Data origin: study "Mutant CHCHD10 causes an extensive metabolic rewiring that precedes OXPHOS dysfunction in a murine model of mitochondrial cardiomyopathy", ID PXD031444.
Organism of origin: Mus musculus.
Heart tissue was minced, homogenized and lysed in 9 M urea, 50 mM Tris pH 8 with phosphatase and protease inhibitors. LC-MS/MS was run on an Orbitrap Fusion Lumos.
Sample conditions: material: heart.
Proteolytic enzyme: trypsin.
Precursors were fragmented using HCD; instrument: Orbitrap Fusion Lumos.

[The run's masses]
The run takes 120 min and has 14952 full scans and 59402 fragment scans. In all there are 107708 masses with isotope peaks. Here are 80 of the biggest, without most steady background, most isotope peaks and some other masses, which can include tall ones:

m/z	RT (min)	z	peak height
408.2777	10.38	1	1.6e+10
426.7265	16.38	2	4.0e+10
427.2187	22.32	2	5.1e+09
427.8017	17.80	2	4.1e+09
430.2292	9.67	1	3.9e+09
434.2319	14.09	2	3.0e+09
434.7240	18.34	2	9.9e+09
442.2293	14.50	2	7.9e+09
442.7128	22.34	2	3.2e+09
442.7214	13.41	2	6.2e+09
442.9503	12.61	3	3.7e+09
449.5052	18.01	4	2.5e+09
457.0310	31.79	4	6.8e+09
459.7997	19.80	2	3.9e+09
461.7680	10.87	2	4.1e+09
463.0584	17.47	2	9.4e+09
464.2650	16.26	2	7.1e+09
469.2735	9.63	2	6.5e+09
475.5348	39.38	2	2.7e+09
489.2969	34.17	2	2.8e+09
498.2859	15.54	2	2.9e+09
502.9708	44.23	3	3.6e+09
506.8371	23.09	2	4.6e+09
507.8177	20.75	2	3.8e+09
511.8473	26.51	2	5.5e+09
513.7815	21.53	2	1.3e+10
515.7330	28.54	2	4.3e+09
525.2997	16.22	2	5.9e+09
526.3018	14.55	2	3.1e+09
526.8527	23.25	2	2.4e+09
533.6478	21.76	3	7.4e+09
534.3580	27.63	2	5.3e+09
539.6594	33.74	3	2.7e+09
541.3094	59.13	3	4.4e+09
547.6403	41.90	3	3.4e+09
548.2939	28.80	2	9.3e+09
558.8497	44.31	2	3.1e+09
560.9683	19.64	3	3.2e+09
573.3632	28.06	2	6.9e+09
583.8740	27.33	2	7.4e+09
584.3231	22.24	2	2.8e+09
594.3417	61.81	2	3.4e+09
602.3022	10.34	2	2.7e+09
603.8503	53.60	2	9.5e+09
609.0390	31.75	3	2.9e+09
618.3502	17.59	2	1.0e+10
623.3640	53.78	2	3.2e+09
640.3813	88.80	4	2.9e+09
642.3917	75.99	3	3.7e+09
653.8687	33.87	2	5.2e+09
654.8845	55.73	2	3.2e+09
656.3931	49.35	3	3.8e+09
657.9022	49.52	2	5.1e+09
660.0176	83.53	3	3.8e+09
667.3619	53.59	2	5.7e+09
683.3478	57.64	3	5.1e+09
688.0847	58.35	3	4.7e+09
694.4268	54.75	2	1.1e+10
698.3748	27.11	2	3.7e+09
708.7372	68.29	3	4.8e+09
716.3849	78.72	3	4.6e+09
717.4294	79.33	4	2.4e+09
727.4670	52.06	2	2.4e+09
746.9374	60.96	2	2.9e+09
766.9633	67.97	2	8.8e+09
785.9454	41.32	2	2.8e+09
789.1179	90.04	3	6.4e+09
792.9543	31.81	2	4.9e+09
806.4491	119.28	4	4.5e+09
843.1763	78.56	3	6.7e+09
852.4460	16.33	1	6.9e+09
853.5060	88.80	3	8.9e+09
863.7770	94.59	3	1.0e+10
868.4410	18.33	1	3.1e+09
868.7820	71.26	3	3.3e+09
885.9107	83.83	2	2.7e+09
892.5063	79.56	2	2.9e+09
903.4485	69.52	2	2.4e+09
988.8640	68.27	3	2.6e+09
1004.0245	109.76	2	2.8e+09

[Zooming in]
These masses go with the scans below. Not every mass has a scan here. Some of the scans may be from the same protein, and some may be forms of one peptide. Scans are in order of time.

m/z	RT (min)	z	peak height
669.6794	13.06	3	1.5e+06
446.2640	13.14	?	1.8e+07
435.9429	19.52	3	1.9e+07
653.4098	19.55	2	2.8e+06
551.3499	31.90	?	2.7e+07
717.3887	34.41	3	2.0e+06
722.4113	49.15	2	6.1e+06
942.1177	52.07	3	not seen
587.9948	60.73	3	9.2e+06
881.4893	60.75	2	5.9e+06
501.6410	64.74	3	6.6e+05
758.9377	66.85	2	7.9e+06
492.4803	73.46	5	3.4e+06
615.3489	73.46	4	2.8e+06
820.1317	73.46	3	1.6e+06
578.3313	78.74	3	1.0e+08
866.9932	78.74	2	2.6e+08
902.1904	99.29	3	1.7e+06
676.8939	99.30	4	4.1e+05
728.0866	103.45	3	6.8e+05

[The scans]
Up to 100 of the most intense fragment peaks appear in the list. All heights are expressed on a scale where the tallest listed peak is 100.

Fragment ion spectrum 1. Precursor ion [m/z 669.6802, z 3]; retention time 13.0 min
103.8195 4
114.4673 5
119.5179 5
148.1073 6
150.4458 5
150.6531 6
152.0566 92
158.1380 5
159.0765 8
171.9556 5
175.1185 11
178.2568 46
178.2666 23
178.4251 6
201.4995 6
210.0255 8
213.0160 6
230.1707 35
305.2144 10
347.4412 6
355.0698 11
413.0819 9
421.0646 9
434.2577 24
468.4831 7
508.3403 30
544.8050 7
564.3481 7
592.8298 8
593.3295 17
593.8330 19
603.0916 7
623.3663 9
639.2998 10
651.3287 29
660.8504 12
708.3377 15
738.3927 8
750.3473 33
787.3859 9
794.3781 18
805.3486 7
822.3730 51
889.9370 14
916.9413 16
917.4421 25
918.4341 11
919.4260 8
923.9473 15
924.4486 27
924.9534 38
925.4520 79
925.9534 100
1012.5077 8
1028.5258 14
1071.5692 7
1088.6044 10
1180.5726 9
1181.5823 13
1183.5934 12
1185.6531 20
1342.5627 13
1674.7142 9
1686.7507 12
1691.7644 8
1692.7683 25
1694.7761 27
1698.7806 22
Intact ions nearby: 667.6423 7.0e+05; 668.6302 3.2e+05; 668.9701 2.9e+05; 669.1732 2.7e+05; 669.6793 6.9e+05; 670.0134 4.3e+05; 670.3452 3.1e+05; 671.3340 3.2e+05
Possible peptides: {"(+304.21)-EC(+57.02)NNPPPRDDGK(+304.21)": "near certain"}
From: Complement component C7 (C7, D3YXF5)
Fragment matches: 822.3730 -> b(4), 750.3473 -> b(10)++, 508.3403 -> y(2), 434.2577 -> b(1), 1185.6531 -> y(8), 593.8330 -> y(8)++ M+1, 794.3781 -> a(4), 593.3295 -> y(8)++, 708.3377 -> b(3), 305.2144 -> cleaved tag, 1088.6044 -> y(7), 787.3859 -> y(11)++, 623.3663 -> y(3), 738.3927 -> y(4), 919.4260 -> b(5), 805.3486 -> b(4)-NH3, 1071.5692 -> y(7)-NH3, 544.8050 -> y(7)++

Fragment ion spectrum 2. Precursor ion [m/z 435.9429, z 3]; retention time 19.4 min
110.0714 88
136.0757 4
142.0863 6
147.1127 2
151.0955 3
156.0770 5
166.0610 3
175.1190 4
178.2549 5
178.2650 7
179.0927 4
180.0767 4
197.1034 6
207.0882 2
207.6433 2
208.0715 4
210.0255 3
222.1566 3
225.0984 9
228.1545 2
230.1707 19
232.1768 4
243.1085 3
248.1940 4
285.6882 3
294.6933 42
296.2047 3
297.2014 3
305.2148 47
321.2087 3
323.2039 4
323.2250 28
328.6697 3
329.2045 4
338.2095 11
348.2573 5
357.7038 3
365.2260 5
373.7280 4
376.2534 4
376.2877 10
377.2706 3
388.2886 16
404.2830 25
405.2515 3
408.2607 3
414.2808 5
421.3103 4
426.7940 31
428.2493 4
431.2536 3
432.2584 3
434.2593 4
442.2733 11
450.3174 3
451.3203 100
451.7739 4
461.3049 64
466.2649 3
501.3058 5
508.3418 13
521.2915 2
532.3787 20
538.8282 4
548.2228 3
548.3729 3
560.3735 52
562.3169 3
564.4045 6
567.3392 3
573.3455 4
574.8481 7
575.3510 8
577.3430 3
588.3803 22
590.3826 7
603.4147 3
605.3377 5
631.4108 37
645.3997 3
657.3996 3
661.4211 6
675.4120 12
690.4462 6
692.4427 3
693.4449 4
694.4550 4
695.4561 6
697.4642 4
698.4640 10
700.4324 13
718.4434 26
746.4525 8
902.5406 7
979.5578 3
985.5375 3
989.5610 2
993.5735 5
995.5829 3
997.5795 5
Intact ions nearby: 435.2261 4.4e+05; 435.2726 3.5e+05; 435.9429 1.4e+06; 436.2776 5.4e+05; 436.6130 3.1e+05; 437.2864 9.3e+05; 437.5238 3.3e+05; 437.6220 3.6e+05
Possible peptides: {"(+304.21)-VGVASHK(+304.21)": "near certain"}
From: Protein S100-A8 (S100a8, P27005)
Fragment matches: 451.3203 -> y(1), 110.0714 -> immonium H, 461.3049 -> b(2), 560.3735 -> b(3), 305.2148 -> cleaved tag, 294.6933 -> y(2)++, 631.4108 -> b(4), 718.4434 -> b(5), 404.2830 -> b(1), 588.3803 -> y(2), 532.3787 -> a(3), 700.4324 -> b(5)-H2O, 675.4120 -> y(3), 338.2095 -> y(3)++, 376.2877 -> a(1), 225.0984 -> internal SH, 746.4525 -> y(4), 902.5406 -> y(6), 690.4462 -> a(5), 197.1034 -> internal SH-CO, 451.7739 -> y(6)++, 329.2045 -> y(3)-H2O++, 373.7280 -> y(4)++, 657.3996 -> y(3)-H2O, 603.4147 -> a(4), 207.0882 -> internal SH-H2O

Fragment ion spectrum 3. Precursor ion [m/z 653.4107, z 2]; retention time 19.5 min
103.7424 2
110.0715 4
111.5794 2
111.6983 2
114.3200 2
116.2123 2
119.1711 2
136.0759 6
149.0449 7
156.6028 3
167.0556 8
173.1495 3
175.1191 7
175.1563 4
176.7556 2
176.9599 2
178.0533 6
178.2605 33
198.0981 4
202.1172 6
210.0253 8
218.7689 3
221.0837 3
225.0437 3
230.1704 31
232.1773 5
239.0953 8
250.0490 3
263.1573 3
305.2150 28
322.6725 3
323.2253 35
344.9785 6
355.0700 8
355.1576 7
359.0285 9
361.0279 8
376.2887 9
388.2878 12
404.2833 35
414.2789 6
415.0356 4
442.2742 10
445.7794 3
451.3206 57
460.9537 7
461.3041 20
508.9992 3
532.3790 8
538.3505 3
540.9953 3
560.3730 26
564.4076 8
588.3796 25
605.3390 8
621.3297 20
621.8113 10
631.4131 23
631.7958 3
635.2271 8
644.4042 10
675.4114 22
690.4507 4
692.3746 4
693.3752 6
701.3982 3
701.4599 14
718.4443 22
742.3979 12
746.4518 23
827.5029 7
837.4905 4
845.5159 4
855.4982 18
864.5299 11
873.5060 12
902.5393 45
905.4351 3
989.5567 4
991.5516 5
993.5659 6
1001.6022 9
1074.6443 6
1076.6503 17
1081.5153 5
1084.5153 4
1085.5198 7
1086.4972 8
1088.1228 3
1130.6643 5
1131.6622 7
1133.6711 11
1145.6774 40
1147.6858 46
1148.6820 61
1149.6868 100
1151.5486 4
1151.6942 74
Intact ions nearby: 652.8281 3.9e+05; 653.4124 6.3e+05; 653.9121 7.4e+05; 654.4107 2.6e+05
The same neutral mass as scan 2, in a different charge state and at about the same time. Recurring here: that scan's b(3), b(4), b(5), y(1), y(2), y(3), y(4) and y(6).
Possible peptides: {"(+304.21)-VGVASHK(+304.21)": "near certain"}
From: Protein S100-A8 (S100a8, P27005)
Fragment matches: 451.3206 -> y(1), 902.5393 -> y(6), 404.2833 -> b(1), 305.2150 -> cleaved tag, 560.3730 -> b(3), 588.3796 -> y(2), 631.4131 -> b(4), 746.4518 -> y(4), 675.4114 -> y(3), 718.4443 -> b(5), 461.3041 -> b(2), 855.4982 -> b(6), 644.4042 -> p-H2O++, 376.2887 -> a(1), 532.3790 -> a(3), 827.5029 -> y(5)-H2O, 690.4507 -> a(5), 837.4905 -> b(6)-H2O, 845.5159 -> y(5), 110.0715 -> immonium H

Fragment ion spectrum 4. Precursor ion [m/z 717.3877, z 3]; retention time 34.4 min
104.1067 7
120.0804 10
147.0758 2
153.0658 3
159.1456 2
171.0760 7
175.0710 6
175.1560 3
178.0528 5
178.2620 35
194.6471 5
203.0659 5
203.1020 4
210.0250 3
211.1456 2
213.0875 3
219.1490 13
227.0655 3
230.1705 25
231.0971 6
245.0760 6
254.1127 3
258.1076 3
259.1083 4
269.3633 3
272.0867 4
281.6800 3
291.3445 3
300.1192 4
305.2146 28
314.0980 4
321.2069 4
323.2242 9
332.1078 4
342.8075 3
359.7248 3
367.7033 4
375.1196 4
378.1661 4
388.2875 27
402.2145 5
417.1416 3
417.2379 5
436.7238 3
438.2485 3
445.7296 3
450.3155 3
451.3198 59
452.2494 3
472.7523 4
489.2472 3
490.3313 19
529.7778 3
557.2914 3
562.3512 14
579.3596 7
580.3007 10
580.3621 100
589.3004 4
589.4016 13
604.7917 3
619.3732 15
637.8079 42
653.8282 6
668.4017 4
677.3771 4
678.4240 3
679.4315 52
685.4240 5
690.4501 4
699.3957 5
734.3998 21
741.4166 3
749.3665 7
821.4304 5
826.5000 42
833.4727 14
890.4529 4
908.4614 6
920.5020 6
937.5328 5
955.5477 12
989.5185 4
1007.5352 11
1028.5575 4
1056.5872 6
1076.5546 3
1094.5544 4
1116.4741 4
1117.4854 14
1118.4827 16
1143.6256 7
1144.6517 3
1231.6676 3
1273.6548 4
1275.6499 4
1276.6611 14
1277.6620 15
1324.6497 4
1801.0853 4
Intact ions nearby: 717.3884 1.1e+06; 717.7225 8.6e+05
Possible peptides: {"VGK(+304.21)EDSSSTEFVEK(+304.21)": "near certain"}
From: Sorting nexin-2 (Snx2, Q9CWK8)
Fragment matches: 580.3621 -> y(2), 451.3198 -> y(1), 679.4315 -> y(3), 826.5000 -> y(4), 305.2146 -> cleaved tag, 734.3998 -> internal GK(+304.21)ED, 490.3313 -> internal GK(+304.21), 619.3732 -> internal GK(+304.21)E, 562.3512 -> y(2)-H2O, 833.4727 -> b(5), 589.4016 -> b(3), 955.5477 -> y(5), 1007.5352 -> b(7), 120.0804 -> immonium F, 1143.6256 -> y(7), 653.8282 -> b(10)-H2O++, 231.0971 -> internal TE, 1056.5872 -> y(6), 245.0760 -> internal ED, 175.0710 -> internal SS, 920.5020 -> b(6), 937.5328 -> y(5)-H2O, 203.0659 -> internal DS, 417.2379 -> b(5)++, 677.3771 -> internal K(+304.21)ED, 378.1661 -> internal TEF, 989.5185 -> b(7)-H2O, 314.0980 -> internal EDS-H2O, 203.1020 -> internal TE-CO, 1324.6497 -> b(10), 332.1078 -> internal EDS, 589.3004 -> b(9)-H2O++, 1094.5544 -> b(8), 227.0655 -> internal ED-H2O, 1076.5546 -> b(8)-H2O, 359.7248 -> b(4)++, 281.6800 -> y(2)-H2O++, 213.0875 -> internal TE-H2O, 147.0758 -> internal SS-CO

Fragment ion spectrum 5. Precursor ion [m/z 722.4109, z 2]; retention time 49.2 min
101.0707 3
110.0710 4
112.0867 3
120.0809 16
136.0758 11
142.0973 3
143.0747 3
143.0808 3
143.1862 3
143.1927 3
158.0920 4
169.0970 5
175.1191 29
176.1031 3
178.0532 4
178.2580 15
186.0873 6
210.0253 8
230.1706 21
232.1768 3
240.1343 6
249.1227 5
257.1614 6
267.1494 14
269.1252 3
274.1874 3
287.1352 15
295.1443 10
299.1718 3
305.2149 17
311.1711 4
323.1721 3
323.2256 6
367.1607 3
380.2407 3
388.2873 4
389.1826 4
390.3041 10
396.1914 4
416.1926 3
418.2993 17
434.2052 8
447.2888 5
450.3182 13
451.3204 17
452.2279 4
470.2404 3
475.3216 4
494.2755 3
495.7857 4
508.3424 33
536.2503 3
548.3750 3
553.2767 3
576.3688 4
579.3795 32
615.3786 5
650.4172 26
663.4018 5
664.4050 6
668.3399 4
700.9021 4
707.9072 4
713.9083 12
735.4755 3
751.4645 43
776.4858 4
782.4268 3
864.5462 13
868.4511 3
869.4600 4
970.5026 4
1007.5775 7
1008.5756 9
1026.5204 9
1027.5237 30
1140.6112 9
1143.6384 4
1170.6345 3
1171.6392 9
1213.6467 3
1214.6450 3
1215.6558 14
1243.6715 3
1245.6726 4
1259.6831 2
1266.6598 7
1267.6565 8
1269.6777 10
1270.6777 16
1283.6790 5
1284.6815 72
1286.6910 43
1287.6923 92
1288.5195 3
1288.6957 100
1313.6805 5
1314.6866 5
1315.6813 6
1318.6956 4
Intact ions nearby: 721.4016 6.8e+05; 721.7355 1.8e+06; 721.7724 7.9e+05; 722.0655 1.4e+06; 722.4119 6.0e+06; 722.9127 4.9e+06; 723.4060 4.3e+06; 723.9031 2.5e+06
Possible peptides: {"(+304.21)-LGTSLSSGYVR": "very likely"}
From: Phosphatidylinositol-glycan-specific phospholipase D (Gpld1, Q8VCU2)
Fragment matches: 175.1191 -> y(1), 418.2993 -> b(1), 305.2149 -> cleaved tag, 136.0758 -> immonium Y, 390.3041 -> a(1), 1026.5204 -> y(10), 1008.5756 -> b(8) M+1, 1007.5775 -> b(8), 257.1614 -> y(2)-NH3, 663.4018 -> b(4), 158.0920 -> y(1)-NH3, 475.3216 -> b(2), 776.4858 -> b(5), 576.3688 -> b(3), 668.3399 -> y(6), 1170.6345 -> b(9), 274.1874 -> y(2), 494.2755 -> y(4), 112.0867 -> immonium R-NH3, 868.4511 -> y(8), 548.3750 -> a(3)

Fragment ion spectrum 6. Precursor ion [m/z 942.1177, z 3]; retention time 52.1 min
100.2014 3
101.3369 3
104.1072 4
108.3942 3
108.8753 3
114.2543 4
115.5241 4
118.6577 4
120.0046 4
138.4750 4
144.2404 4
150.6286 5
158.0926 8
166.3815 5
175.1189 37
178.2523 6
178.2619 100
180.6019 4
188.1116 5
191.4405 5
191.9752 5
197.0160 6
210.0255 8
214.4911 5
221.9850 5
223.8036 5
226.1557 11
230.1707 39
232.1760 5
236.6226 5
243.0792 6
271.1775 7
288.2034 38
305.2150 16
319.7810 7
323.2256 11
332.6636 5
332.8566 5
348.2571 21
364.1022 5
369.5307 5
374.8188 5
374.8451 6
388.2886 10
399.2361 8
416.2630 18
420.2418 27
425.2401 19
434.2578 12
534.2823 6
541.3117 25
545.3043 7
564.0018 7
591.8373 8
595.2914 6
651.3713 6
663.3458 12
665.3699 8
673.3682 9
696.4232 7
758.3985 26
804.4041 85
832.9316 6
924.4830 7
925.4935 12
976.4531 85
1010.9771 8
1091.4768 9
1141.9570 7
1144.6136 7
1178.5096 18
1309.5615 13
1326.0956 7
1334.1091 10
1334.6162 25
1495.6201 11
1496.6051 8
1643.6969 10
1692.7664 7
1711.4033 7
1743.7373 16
Possible peptides: {"(+304.21)-DNK(+304.21)DTFGEMSDGDMQEQLR": "near certain"}
From: Matrix-remodeling-associated protein 7 (Mxra7, Q9CZH7)
Fragment matches: 804.4041 -> y(6), 976.4531 -> y(8), 288.2034 -> y(2), 175.1189 -> y(1), 420.2418 -> b(1), 758.3985 -> b(8)++, 541.3117 -> b(4)++, 1178.5096 -> y(10), 416.2630 -> y(3), 1743.7373 -> y(15), 305.2150 -> cleaved tag, 1309.5615 -> y(11), 1495.6201 -> y(13), 673.3682 -> y(5), 1091.4768 -> y(9), 158.0926 -> y(1)-NH3, 591.8373 -> b(5)++, 1010.9771 -> b(13)++, 665.3699 -> b(6)++, 399.2361 -> y(3)-NH3, 271.1775 -> y(2)-NH3, 545.3043 -> y(4), 534.2823 -> b(2)

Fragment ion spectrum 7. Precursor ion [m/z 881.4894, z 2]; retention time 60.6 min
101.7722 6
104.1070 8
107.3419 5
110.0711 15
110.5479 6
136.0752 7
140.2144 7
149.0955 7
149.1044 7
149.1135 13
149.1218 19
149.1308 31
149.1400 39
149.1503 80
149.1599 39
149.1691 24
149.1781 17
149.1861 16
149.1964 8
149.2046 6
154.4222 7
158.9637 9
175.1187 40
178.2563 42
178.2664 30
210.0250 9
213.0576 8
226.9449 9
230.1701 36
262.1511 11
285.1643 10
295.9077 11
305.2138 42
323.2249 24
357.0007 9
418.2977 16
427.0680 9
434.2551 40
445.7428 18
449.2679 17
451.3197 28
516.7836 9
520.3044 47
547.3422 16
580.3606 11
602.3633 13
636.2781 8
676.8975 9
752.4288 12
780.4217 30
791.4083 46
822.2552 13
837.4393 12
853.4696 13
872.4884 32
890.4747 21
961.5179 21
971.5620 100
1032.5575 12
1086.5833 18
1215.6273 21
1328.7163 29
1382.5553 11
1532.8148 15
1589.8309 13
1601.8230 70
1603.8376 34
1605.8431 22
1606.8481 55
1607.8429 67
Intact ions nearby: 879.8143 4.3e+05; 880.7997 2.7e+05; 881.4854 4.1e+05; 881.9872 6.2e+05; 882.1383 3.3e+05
Possible peptides: {"(+304.21)-ELEDVAAQQLVSR": "near certain"}
From: PGC-1 and ERR-induced regulator in muscle protein 1 (Perm1, Q149B8)
Fragment matches: 971.5620 -> y(9), 791.4083 -> b(4), 305.2138 -> cleaved tag, 434.2551 -> b(1), 175.1187 -> y(1), 872.4884 -> y(8), 1328.7163 -> y(12), 890.4747 -> b(5), 1215.6273 -> y(11), 961.5179 -> b(6), 1086.5833 -> y(10), 547.3422 -> b(2), 602.3633 -> y(5), 1032.5575 -> b(7), 262.1511 -> y(2)

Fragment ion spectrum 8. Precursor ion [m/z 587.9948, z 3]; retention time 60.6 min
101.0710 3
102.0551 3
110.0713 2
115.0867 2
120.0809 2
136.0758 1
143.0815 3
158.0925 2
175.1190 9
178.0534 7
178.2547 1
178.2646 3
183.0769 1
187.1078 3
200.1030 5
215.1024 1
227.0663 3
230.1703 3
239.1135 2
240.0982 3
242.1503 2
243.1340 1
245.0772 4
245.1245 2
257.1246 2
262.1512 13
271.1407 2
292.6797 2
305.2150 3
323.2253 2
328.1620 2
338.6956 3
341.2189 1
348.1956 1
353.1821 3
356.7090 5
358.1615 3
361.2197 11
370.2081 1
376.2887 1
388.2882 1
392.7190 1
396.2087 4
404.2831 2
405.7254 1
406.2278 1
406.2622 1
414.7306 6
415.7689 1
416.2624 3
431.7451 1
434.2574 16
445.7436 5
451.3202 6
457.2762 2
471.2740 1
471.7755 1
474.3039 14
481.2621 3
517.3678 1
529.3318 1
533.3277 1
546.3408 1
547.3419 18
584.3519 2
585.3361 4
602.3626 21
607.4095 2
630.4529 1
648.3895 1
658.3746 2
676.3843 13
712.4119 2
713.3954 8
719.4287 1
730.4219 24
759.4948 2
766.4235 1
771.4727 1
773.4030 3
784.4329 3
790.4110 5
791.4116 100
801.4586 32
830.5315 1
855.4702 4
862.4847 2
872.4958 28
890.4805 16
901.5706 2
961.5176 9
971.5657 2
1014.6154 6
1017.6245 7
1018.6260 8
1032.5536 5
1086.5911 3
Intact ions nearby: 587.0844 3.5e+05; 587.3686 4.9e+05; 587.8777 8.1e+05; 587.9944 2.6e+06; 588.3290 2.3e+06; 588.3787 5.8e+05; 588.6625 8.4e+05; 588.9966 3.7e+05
The same neutral mass as scan 7, in a different charge state and at about the same time. Recurring here: that scan's b(6), b(7), y(1), y(2), y(5), y(8), y(9) and y(10).
Possible peptides: {"(+304.21)-ELEDVAAQQLVSR": "near certain"}
From: PGC-1 and ERR-induced regulator in muscle protein 1 (Perm1, Q149B8)
Fragment matches: 791.4116 -> b(4), 801.4586 -> y(7), 872.4958 -> y(8), 730.4219 -> y(6), 602.3626 -> y(5), 547.3419 -> b(2), 434.2574 -> b(1), 890.4805 -> b(5), 474.3039 -> y(4), 262.1512 -> y(2), 676.3843 -> b(3), 361.2197 -> y(3), 961.5176 -> b(6), 175.1190 -> y(1), 713.3954 -> y(6)-NH3, 356.7090 -> y(6)-H2O++, 1032.5536 -> b(7), 200.1030 -> internal AQ, 585.3361 -> y(5)-NH3, 245.0772 -> internal ED, 855.4702 -> y(8)-NH3, 187.1078 -> internal VS, 102.0551 -> immonium E, 784.4329 -> y(7)-NH3, 101.0710 -> immonium Q, 358.1615 -> internal LED, 773.4030 -> b(4)-H2O, 305.2150 -> cleaved tag, 1086.5911 -> y(10), 143.0815 -> internal AA, 227.0663 -> internal ED-H2O, 257.1246 -> internal QQ, 245.1245 -> y(2)-NH3, 328.1620 -> internal AQQ, 712.4119 -> y(6)-H2O, 115.0867 -> internal AA-CO, 971.5657 -> y(9), 584.3519 -> y(5)-H2O, 158.0925 -> y(1)-NH3, 862.4847 -> a(5), 292.6797 -> y(5)-H2O++, 271.1407 -> internal AAQ, 457.2762 -> y(4)-NH3, 242.1503 -> internal QL, 658.3746 -> b(3)-H2O, 529.3318 -> b(2)-H2O, 648.3895 -> a(3), 215.1024 -> internal DV, 243.1340 -> internal LE, 406.2622 -> a(1), 392.7190 -> y(7)-NH3++, 341.2189 -> internal QLV, 370.2081 -> internal QQL

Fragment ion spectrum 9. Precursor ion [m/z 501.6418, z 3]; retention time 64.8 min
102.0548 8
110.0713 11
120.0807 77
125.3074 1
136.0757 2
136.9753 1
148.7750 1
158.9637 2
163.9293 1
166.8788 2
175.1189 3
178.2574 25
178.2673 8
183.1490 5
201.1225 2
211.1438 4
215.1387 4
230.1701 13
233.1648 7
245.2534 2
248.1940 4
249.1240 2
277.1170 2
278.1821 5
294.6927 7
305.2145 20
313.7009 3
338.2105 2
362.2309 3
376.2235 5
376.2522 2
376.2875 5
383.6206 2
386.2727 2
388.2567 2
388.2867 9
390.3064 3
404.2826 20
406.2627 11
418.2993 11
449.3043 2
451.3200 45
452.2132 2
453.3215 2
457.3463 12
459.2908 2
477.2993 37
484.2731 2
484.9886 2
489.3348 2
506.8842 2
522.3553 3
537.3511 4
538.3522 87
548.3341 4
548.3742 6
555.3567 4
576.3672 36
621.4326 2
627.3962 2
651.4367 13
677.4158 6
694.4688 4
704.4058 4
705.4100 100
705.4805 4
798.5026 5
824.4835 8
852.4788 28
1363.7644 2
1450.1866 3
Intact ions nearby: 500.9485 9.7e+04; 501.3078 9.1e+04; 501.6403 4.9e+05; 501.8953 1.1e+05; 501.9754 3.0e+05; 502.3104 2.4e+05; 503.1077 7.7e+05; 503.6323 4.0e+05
Possible peptides: {"(+304.21)-TAVEFLSK(+304.21)": "near certain"}
From: ATP-dependent RNA helicase DHX30 (Dhx30, Q99PU8)
Fragment matches: 705.4100 -> b(4), 538.3522 -> y(2), 120.0807 -> immonium F, 451.3200 -> y(1), 477.2993 -> b(2), 576.3672 -> b(3), 852.4788 -> b(5), 305.2145 -> cleaved tag, 651.4367 -> y(3), 406.2627 -> b(1), 824.4835 -> a(5), 102.0548 -> immonium E, 548.3742 -> a(3), 677.4158 -> a(4), 798.5026 -> y(4), 249.1240 -> internal EF-CO, 449.3043 -> a(2), 459.2908 -> b(2)-H2O, 201.1225 -> internal LS, 277.1170 -> internal EF

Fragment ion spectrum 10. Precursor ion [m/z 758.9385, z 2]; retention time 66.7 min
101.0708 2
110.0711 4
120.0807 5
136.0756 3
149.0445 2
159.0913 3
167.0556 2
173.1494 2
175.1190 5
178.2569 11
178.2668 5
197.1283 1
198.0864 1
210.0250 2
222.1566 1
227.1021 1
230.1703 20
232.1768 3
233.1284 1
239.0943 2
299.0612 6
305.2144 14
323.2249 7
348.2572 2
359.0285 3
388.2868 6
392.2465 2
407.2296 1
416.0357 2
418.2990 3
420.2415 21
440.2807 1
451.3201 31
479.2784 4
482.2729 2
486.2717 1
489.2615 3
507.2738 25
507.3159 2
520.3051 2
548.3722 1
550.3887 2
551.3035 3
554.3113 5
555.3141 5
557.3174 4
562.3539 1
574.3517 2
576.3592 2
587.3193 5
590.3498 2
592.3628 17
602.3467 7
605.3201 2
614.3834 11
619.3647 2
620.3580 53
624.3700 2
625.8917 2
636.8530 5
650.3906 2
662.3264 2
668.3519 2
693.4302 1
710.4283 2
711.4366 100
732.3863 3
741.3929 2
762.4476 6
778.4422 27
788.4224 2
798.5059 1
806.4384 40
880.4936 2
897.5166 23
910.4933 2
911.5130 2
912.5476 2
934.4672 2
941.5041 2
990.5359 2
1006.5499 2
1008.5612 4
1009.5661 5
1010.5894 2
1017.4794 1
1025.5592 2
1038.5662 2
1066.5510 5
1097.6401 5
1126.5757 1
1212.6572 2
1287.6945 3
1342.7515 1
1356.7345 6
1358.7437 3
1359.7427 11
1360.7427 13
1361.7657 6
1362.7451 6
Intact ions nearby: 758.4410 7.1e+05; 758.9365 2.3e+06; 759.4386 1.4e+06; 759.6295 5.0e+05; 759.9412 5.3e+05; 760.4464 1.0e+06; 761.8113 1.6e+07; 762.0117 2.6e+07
Possible peptides: {"(+304.21)-DSLWPYK(+304.21)": "near certain"}
From: Deoxynucleoside triphosphate triphosphohydrolase SAMHD1 (Samhd1, Q60710)
Fragment matches: 711.4366 -> y(3), 620.3580 -> b(3), 806.4384 -> b(4), 451.3201 -> y(1), 778.4422 -> a(4), 507.2738 -> b(2), 897.5166 -> y(4), 420.2415 -> b(1), 592.3628 -> a(3), 305.2144 -> cleaved tag, 614.3834 -> y(2), 602.3467 -> b(3)-H2O, 1097.6401 -> y(6), 1066.5510 -> b(6), 479.2784 -> a(2), 159.0913 -> immonium W, 489.2615 -> b(2)-H2O, 136.0756 -> immonium Y, 880.4936 -> y(4)-NH3, 788.4224 -> b(4)-H2O, 392.2465 -> a(1), 693.4302 -> y(3)-H2O

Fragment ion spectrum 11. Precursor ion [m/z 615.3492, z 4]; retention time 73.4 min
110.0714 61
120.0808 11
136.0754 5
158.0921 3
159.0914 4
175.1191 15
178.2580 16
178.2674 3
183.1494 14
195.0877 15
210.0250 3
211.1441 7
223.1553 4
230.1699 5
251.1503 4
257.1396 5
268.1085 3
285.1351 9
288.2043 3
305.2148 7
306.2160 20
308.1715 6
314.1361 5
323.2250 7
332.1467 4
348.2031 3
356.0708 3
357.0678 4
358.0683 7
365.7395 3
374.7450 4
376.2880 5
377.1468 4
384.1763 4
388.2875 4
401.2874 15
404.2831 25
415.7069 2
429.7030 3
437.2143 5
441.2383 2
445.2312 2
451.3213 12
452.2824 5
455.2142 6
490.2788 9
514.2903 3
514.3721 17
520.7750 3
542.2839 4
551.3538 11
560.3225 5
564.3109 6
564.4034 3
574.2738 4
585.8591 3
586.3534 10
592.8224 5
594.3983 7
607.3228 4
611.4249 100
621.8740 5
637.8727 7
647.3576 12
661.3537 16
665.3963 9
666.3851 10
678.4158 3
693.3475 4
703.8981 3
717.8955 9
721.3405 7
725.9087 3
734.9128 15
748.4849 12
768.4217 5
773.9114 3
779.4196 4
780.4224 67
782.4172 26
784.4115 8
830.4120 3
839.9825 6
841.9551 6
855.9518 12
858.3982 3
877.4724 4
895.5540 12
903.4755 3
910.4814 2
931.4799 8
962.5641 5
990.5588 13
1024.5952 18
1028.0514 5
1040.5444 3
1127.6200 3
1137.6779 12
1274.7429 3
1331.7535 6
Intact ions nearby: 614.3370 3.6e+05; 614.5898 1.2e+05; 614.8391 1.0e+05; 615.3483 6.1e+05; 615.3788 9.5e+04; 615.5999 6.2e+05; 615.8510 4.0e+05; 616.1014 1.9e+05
Possible peptides: {"(+304.21)-VFNDPIHGHIEFHPLLIR": "near certain"}
From: Deoxynucleoside triphosphate triphosphohydrolase SAMHD1 (Samhd1, Q60710)
Fragment matches: 611.4249 -> y(5), 780.4224 -> b(4), 110.0714 -> immonium H, 782.4172 -> b(11)++, 404.2831 -> b(1), 306.2160 -> y(5)++, 1024.5952 -> y(8), 514.3721 -> y(4), 661.3537 -> b(9)++, 195.0877 -> internal HG, 175.1191 -> y(1), 734.9128 -> y(12)++, 401.2874 -> y(3), 183.1494 -> internal PI-CO, 990.5588 -> b(6), 1137.6779 -> y(9), 895.5540 -> y(7), 855.9518 -> b(12)++, 748.4849 -> y(6), 551.3538 -> b(2), 120.0808 -> immonium F, 666.3851 -> y(11)++, 490.2788 -> y(12)+++, 717.8955 -> b(10)++, 665.3963 -> b(3), 285.1351 -> internal FH, 211.1441 -> internal PI, 637.8727 -> y(10)++, 594.3983 -> y(5)-NH3, 305.2148 -> cleaved tag, 839.9825 -> y(14)++, 564.3109 -> b(7)++, 1331.7535 -> y(11), 308.1715 -> internal IHG, 560.3225 -> y(14)+++, 376.2880 -> a(1), 962.5641 -> a(6), 1028.0514 -> y(17)++, 257.1396 -> internal FH-CO, 437.2143 -> internal GHIE, 592.8224 -> b(8)++, 223.1553 -> internal IH-CO, 374.7450 -> y(6)++, 251.1503 -> internal IH, 877.4724 -> b(5), 377.1468 -> internal FND, 332.1467 -> internal HGH, 542.2839 -> internal PIHGH, 1274.7429 -> y(10), 725.9087 -> y(12)-H2O++, 288.2043 -> y(2), 348.2031 -> internal PIH, 1127.6200 -> b(7), 158.0921 -> y(1)-NH3, 445.2312 -> internal IHGH, 441.2383 -> b(9)+++

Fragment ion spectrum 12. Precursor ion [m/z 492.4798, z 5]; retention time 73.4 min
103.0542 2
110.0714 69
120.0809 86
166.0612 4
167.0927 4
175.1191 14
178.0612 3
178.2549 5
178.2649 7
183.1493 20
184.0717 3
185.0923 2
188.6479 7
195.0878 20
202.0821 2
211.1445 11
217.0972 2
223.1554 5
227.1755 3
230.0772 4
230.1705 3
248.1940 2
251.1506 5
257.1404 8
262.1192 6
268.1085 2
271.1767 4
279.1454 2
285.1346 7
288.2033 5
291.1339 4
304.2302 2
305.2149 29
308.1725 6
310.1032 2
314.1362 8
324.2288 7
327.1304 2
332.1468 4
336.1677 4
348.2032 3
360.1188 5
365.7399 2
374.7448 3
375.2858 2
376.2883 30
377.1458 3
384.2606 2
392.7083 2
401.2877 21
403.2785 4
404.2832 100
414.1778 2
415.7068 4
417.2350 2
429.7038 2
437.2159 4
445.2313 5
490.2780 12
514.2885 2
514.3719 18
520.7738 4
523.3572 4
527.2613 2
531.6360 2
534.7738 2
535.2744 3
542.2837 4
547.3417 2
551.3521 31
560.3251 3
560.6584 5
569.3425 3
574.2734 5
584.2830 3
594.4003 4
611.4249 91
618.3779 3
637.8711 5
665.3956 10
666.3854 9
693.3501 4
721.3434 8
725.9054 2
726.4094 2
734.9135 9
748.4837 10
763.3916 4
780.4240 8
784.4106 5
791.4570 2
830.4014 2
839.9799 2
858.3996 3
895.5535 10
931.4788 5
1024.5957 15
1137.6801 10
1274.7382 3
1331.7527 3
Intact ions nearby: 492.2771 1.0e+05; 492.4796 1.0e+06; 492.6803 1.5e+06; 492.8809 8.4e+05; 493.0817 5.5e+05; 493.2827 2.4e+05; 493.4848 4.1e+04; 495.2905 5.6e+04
Same neutral mass as scan 11, in a different charge state and at about the same time. The peaks in common include scan 11's y(10), y(10)++, y(11), y(11)++, y(12)++, y(12)+++, y(14)++ and y(14)+++.
Possible peptides: {"(+304.21)-VFNDPIHGHIEFHPLLIR": "near certain"}
From: Deoxynucleoside triphosphate triphosphohydrolase SAMHD1 (Samhd1, Q60710)
Fragment matches: 404.2832 -> b(1), 611.4249 -> y(5), 120.0809 -> immonium F, 110.0714 -> immonium H, 551.3521 -> b(2), 376.2883 -> a(1), 305.2149 -> cleaved tag, 401.2877 -> y(3), 183.1493 -> internal PI-CO, 195.0878 -> internal HG, 514.3719 -> y(4), 1024.5957 -> y(8), 175.1191 -> y(1), 490.2780 -> y(12)+++, 211.1445 -> internal PI, 665.3956 -> b(3), 895.5535 -> y(7), 1137.6801 -> y(9), 748.4837 -> y(6), 666.3854 -> y(11)++, 734.9135 -> y(12)++, 780.4240 -> b(4), 257.1404 -> internal FH-CO, 285.1346 -> internal FH, 324.2288 -> internal PLL, 308.1725 -> internal IHG, 262.1192 -> internal FN, 251.1506 -> internal IH, 560.6584 -> y(14)+++ M+1, 223.1554 -> internal IH-CO, 288.2033 -> y(2), 445.2313 -> internal IHGH, 637.8711 -> y(10)++, 523.3572 -> a(2), 167.0927 -> internal HG-CO, 437.2159 -> internal GHIE, 594.4003 -> y(5)-NH3, 230.0772 -> internal ND, 271.1767 -> y(2)-NH3, 542.2837 -> internal PIHGH, 763.3916 -> b(4)-NH3, 332.1468 -> internal HGH, 560.3251 -> y(14)+++, 377.1458 -> internal FND, 1331.7527 -> y(11), 348.2032 -> internal PIH, 374.7448 -> y(6)++, 1274.7382 -> y(10), 227.1755 -> internal LL, 569.3425 -> y(9)++, 202.0821 -> internal ND-CO, 839.9799 -> y(14)++, 384.2606 -> y(3)-NH3, 726.4094 -> y(12)-H2O++ M+1, 725.9054 -> y(12)-H2O++, 327.1304 -> internal NDP, 791.4570 -> y(13)++, 414.1778 -> internal EFH, 527.2613 -> internal HIEF

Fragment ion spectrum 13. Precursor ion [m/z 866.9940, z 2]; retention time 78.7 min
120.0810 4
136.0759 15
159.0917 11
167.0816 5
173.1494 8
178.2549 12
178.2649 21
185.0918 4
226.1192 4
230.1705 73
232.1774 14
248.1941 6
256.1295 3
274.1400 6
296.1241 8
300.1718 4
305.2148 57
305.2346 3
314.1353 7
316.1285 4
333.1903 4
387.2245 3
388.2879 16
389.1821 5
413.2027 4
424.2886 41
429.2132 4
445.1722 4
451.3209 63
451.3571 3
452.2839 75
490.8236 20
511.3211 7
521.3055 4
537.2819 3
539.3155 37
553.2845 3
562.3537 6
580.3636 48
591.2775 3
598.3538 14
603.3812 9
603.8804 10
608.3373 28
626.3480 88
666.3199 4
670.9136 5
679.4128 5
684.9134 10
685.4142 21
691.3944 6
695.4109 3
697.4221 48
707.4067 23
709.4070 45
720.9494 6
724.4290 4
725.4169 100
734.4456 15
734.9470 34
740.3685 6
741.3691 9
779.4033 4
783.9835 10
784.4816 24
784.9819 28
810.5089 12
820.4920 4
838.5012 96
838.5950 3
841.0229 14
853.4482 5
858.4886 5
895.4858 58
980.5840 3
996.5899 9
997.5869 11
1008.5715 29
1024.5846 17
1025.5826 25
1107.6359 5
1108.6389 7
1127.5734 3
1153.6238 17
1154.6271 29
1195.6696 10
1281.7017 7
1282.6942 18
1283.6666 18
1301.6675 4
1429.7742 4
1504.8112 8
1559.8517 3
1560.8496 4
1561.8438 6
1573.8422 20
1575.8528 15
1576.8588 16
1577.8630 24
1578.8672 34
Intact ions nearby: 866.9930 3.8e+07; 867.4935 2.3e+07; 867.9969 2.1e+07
Possible peptides: {"(+304.21)-FSSVLWEEK(+304.21)": "near certain"}
From: Dehydrogenase/reductase SDR family member 4 (Dhrs4, Q99LB2)
Fragment matches: 725.4169 -> b(4), 838.5012 -> b(5), 626.3480 -> b(3), 452.2839 -> b(1), 451.3209 -> y(1), 895.4858 -> y(4), 305.2148 -> cleaved tag, 697.4221 -> a(4), 580.3636 -> y(2), 709.4070 -> y(3), 424.2886 -> a(1), 539.3155 -> b(2), 1008.5715 -> y(5), 608.3373 -> b(3)-H2O, 707.4067 -> b(4)-H2O, 1024.5846 -> b(6), 1153.6238 -> b(7), 598.3538 -> a(3), 810.5089 -> a(5), 997.5869 -> a(6) M+1, 159.0917 -> immonium W, 996.5899 -> a(6), 511.3211 -> a(2), 1281.7017 -> y(8), 562.3537 -> y(2)-H2O, 274.1400 -> internal SSV, 691.3944 -> y(3)-H2O, 858.4886 -> p-NH3++, 1107.6359 -> y(6), 521.3055 -> b(2)-H2O, 316.1285 -> internal WE, 820.4920 -> b(5)-H2O, 300.1718 -> internal LW, 445.1722 -> internal WEE, 120.0810 -> immonium F, 429.2132 -> internal LWE, 387.2245 -> internal SSVL, 256.1295 -> internal SSV-H2O

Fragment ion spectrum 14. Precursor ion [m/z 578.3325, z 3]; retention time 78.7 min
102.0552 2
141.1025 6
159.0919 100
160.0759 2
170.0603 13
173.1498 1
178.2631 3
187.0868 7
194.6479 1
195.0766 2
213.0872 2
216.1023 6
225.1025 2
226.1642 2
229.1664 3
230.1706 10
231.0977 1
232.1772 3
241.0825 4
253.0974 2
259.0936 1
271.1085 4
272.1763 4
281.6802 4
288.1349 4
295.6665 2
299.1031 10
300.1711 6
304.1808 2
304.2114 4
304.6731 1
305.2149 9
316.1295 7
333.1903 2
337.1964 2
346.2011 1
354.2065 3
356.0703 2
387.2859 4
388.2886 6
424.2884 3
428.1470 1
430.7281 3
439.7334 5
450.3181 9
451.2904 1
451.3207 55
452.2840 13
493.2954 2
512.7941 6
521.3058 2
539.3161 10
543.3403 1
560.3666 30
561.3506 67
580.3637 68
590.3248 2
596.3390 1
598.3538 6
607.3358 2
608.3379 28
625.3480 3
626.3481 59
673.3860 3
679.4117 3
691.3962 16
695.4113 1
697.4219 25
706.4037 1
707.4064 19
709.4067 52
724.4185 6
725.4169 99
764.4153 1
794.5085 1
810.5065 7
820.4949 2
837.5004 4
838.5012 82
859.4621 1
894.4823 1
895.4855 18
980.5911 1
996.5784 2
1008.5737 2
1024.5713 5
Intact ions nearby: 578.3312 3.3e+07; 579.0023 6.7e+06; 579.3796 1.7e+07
Same neutral mass as scan 13, at another charge and at about the same time. Shared peaks include scan 13's b(4), b(5), b(6), y(1), y(2), y(3), y(4) and y(5).
Possible peptides: {"(+304.21)-FSSVLWEEK(+304.21)": "near certain"}
From: Dehydrogenase/reductase SDR family member 4 (Dhrs4, Q99LB2)
Fragment matches: 159.0919 -> immonium W, 725.4169 -> b(4), 838.5012 -> b(5), 580.3637 -> y(2), 626.3481 -> b(3), 451.3207 -> y(1), 709.4067 -> y(3), 608.3379 -> b(3)-H2O, 697.4219 -> a(4), 707.4064 -> b(4)-H2O, 895.4855 -> y(4), 691.3962 -> y(3)-H2O, 452.2840 -> b(1), 539.3161 -> b(2), 305.2149 -> cleaved tag, 316.1295 -> internal WE, 810.5065 -> a(5), 300.1711 -> internal LW, 598.3538 -> a(3), 439.7334 -> y(4)-NH3++, 1024.5713 -> b(6), 288.1349 -> internal WE-CO, 281.6802 -> y(2)-H2O++, 272.1763 -> internal LW-CO, 241.0825 -> internal EE-H2O, 424.2884 -> a(1), 521.3058 -> b(2)-H2O, 102.0552 -> immonium E, 226.1642 -> y(1)++, 1008.5737 -> y(5), 820.4949 -> b(5)-H2O, 259.0936 -> internal EE, 231.0977 -> internal EE-CO, 346.2011 -> y(3)-H2O++

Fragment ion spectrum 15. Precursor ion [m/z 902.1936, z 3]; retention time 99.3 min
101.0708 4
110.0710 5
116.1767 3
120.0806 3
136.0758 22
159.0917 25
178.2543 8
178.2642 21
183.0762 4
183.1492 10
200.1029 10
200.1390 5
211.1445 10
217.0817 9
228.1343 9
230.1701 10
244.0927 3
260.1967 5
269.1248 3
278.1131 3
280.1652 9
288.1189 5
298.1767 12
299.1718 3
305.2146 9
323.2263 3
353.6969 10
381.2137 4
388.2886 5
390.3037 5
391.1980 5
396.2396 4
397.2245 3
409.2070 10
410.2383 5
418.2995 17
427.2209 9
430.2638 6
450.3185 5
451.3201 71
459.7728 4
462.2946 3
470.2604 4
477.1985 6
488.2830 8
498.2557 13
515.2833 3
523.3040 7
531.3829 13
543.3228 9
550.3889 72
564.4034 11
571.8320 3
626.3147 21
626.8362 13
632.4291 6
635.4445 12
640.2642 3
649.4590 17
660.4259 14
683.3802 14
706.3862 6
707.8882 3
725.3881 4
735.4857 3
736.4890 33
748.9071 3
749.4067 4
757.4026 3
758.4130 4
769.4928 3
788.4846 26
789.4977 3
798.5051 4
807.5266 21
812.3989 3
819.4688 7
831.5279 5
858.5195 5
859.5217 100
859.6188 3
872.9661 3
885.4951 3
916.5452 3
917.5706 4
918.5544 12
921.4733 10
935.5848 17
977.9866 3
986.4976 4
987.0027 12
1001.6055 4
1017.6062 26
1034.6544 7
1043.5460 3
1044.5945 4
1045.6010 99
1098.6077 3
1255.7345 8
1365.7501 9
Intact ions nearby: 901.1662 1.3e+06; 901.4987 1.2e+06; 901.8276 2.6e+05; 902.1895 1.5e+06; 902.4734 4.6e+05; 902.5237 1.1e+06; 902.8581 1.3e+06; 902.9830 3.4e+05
Possible peptides: {"(+304.21)-LLEQAWPLSEAQVQASVVK(+304.21)": "near certain"}
From: Treacle protein (Tcof1, O08784)
Fragment matches: 859.5217 -> b(5), 1045.6010 -> b(6), 550.3889 -> y(2), 451.3201 -> y(1), 736.4890 -> y(4), 788.4846 -> b(4), 1017.6062 -> a(6), 159.0917 -> immonium W, 807.5266 -> y(5), 626.3147 -> internal PLSEAQ, 418.2995 -> b(1), 935.5848 -> y(6), 649.4590 -> y(3), 660.4259 -> b(3), 531.3829 -> b(2), 498.2557 -> internal PLSEA, 918.5544 -> y(6)-NH3, 298.1767 -> internal PLS, 211.1445 -> internal PL, 183.1492 -> internal PL-CO, 200.1029 -> internal QA, 427.2209 -> internal PLSE, 305.2146 -> cleaved tag, 280.1652 -> internal PLS-H2O, 228.1343 -> internal QV, 217.0817 -> internal SE, 1255.7345 -> b(8), 1034.6544 -> y(7), 632.4291 -> a(3), 390.3037 -> a(1), 831.5279 -> a(5), 288.1189 -> internal SEA, 200.1390 -> internal QV-CO, 101.0708 -> immonium Q, 917.5706 -> y(6)-H2O, 397.2245 -> internal WPL, 299.1718 -> internal AQV

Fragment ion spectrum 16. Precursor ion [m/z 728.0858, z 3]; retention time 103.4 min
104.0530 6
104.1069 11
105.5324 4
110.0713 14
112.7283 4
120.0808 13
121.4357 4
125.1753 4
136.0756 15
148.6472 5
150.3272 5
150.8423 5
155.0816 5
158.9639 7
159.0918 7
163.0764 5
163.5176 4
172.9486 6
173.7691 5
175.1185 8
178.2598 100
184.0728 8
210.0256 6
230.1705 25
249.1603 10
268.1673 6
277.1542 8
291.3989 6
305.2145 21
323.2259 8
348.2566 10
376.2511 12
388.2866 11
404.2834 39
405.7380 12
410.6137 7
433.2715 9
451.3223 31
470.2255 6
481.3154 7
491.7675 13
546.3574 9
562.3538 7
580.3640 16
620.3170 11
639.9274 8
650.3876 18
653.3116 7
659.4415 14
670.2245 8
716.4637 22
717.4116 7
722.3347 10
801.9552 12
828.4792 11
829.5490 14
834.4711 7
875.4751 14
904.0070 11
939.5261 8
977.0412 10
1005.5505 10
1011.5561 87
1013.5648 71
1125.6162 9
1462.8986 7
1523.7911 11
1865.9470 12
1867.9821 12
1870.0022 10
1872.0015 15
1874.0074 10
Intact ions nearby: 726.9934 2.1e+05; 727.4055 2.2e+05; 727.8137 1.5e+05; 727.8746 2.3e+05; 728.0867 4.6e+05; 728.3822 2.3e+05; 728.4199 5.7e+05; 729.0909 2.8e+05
Possible peptides: {"(+304.21)-AGLLGLLEEMRDEK(+304.21)": "near certain"}
From: Myosin-8 (Myh8, P13542)
Fragment matches: 451.3223 -> y(1), 716.4637 -> b(5), 305.2145 -> cleaved tag, 580.3640 -> y(2), 829.5490 -> b(6), 659.4415 -> b(4), 875.4751 -> y(12)++, 491.7675 -> y(5)++, 376.2511 -> b(1), 801.9552 -> b(12)++, 1523.7911 -> y(10), 904.0070 -> y(13)++, 348.2566 -> a(1), 546.3574 -> b(3), 433.2715 -> b(2), 834.4711 -> y(4)-NH3, 562.3538 -> y(2)-H2O, 104.0530 -> immonium M

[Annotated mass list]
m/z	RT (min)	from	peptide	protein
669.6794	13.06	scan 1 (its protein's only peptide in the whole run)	(+304.21)-EC(+57.02)NNPPPRDDGK(+304.21)	C7 (rests on one peptide)
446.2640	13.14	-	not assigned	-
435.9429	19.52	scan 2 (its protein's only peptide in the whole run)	(+304.21)-VGVASHK(+304.21)	S100a8 (rests on one peptide)
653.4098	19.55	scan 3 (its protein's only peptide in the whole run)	(+304.21)-VGVASHK(+304.21)	S100a8 (rests on one peptide)
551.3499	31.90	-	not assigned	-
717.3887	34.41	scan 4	VGK(+304.21)EDSSSTEFVEK(+304.21)	Snx2
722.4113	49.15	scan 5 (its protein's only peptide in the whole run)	(+304.21)-LGTSLSSGYVR	Gpld1 (rests on one peptide)
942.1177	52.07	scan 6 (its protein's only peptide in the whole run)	(+304.21)-DNK(+304.21)DTFGEMSDGDMQEQLR	Mxra7 (rests on one peptide)
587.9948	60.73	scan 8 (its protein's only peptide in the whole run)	(+304.21)-ELEDVAAQQLVSR	Perm1 (rests on one peptide)
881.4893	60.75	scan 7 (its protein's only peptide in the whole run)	(+304.21)-ELEDVAAQQLVSR	Perm1 (rests on one peptide)
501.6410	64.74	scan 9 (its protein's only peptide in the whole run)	(+304.21)-TAVEFLSK(+304.21)	Dhx30 (rests on one peptide)
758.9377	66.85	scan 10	(+304.21)-DSLWPYK(+304.21)	Samhd1
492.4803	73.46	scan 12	(+304.21)-VFNDPIHGHIEFHPLLIR	Samhd1
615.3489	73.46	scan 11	(+304.21)-VFNDPIHGHIEFHPLLIR	Samhd1
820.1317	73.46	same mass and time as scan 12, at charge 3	(+304.21)-VFNDPIHGHIEFHPLLIR	Samhd1
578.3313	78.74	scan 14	(+304.21)-FSSVLWEEK(+304.21)	Dhrs4
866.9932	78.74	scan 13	(+304.21)-FSSVLWEEK(+304.21)	Dhrs4
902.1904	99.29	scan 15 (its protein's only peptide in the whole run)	(+304.21)-LLEQAWPLSEAQVQASVVK(+304.21)	Tcof1 (rests on one peptide)
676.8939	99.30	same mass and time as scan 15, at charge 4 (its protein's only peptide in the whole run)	(+304.21)-LLEQAWPLSEAQVQASVVK(+304.21)	Tcof1 (rests on one peptide)
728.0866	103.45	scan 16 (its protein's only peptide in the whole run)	(+304.21)-AGLLGLLEEMRDEK(+304.21)	Myh8 (rests on one peptide)

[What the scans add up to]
- Scans 10, 11 and 12: 2 peptides of Deoxynucleoside triphosphate triphosphohydrolase SAMHD1 (Samhd1, Q60710). These scans cover residues 149-166 and 314-320 of its 658 residues.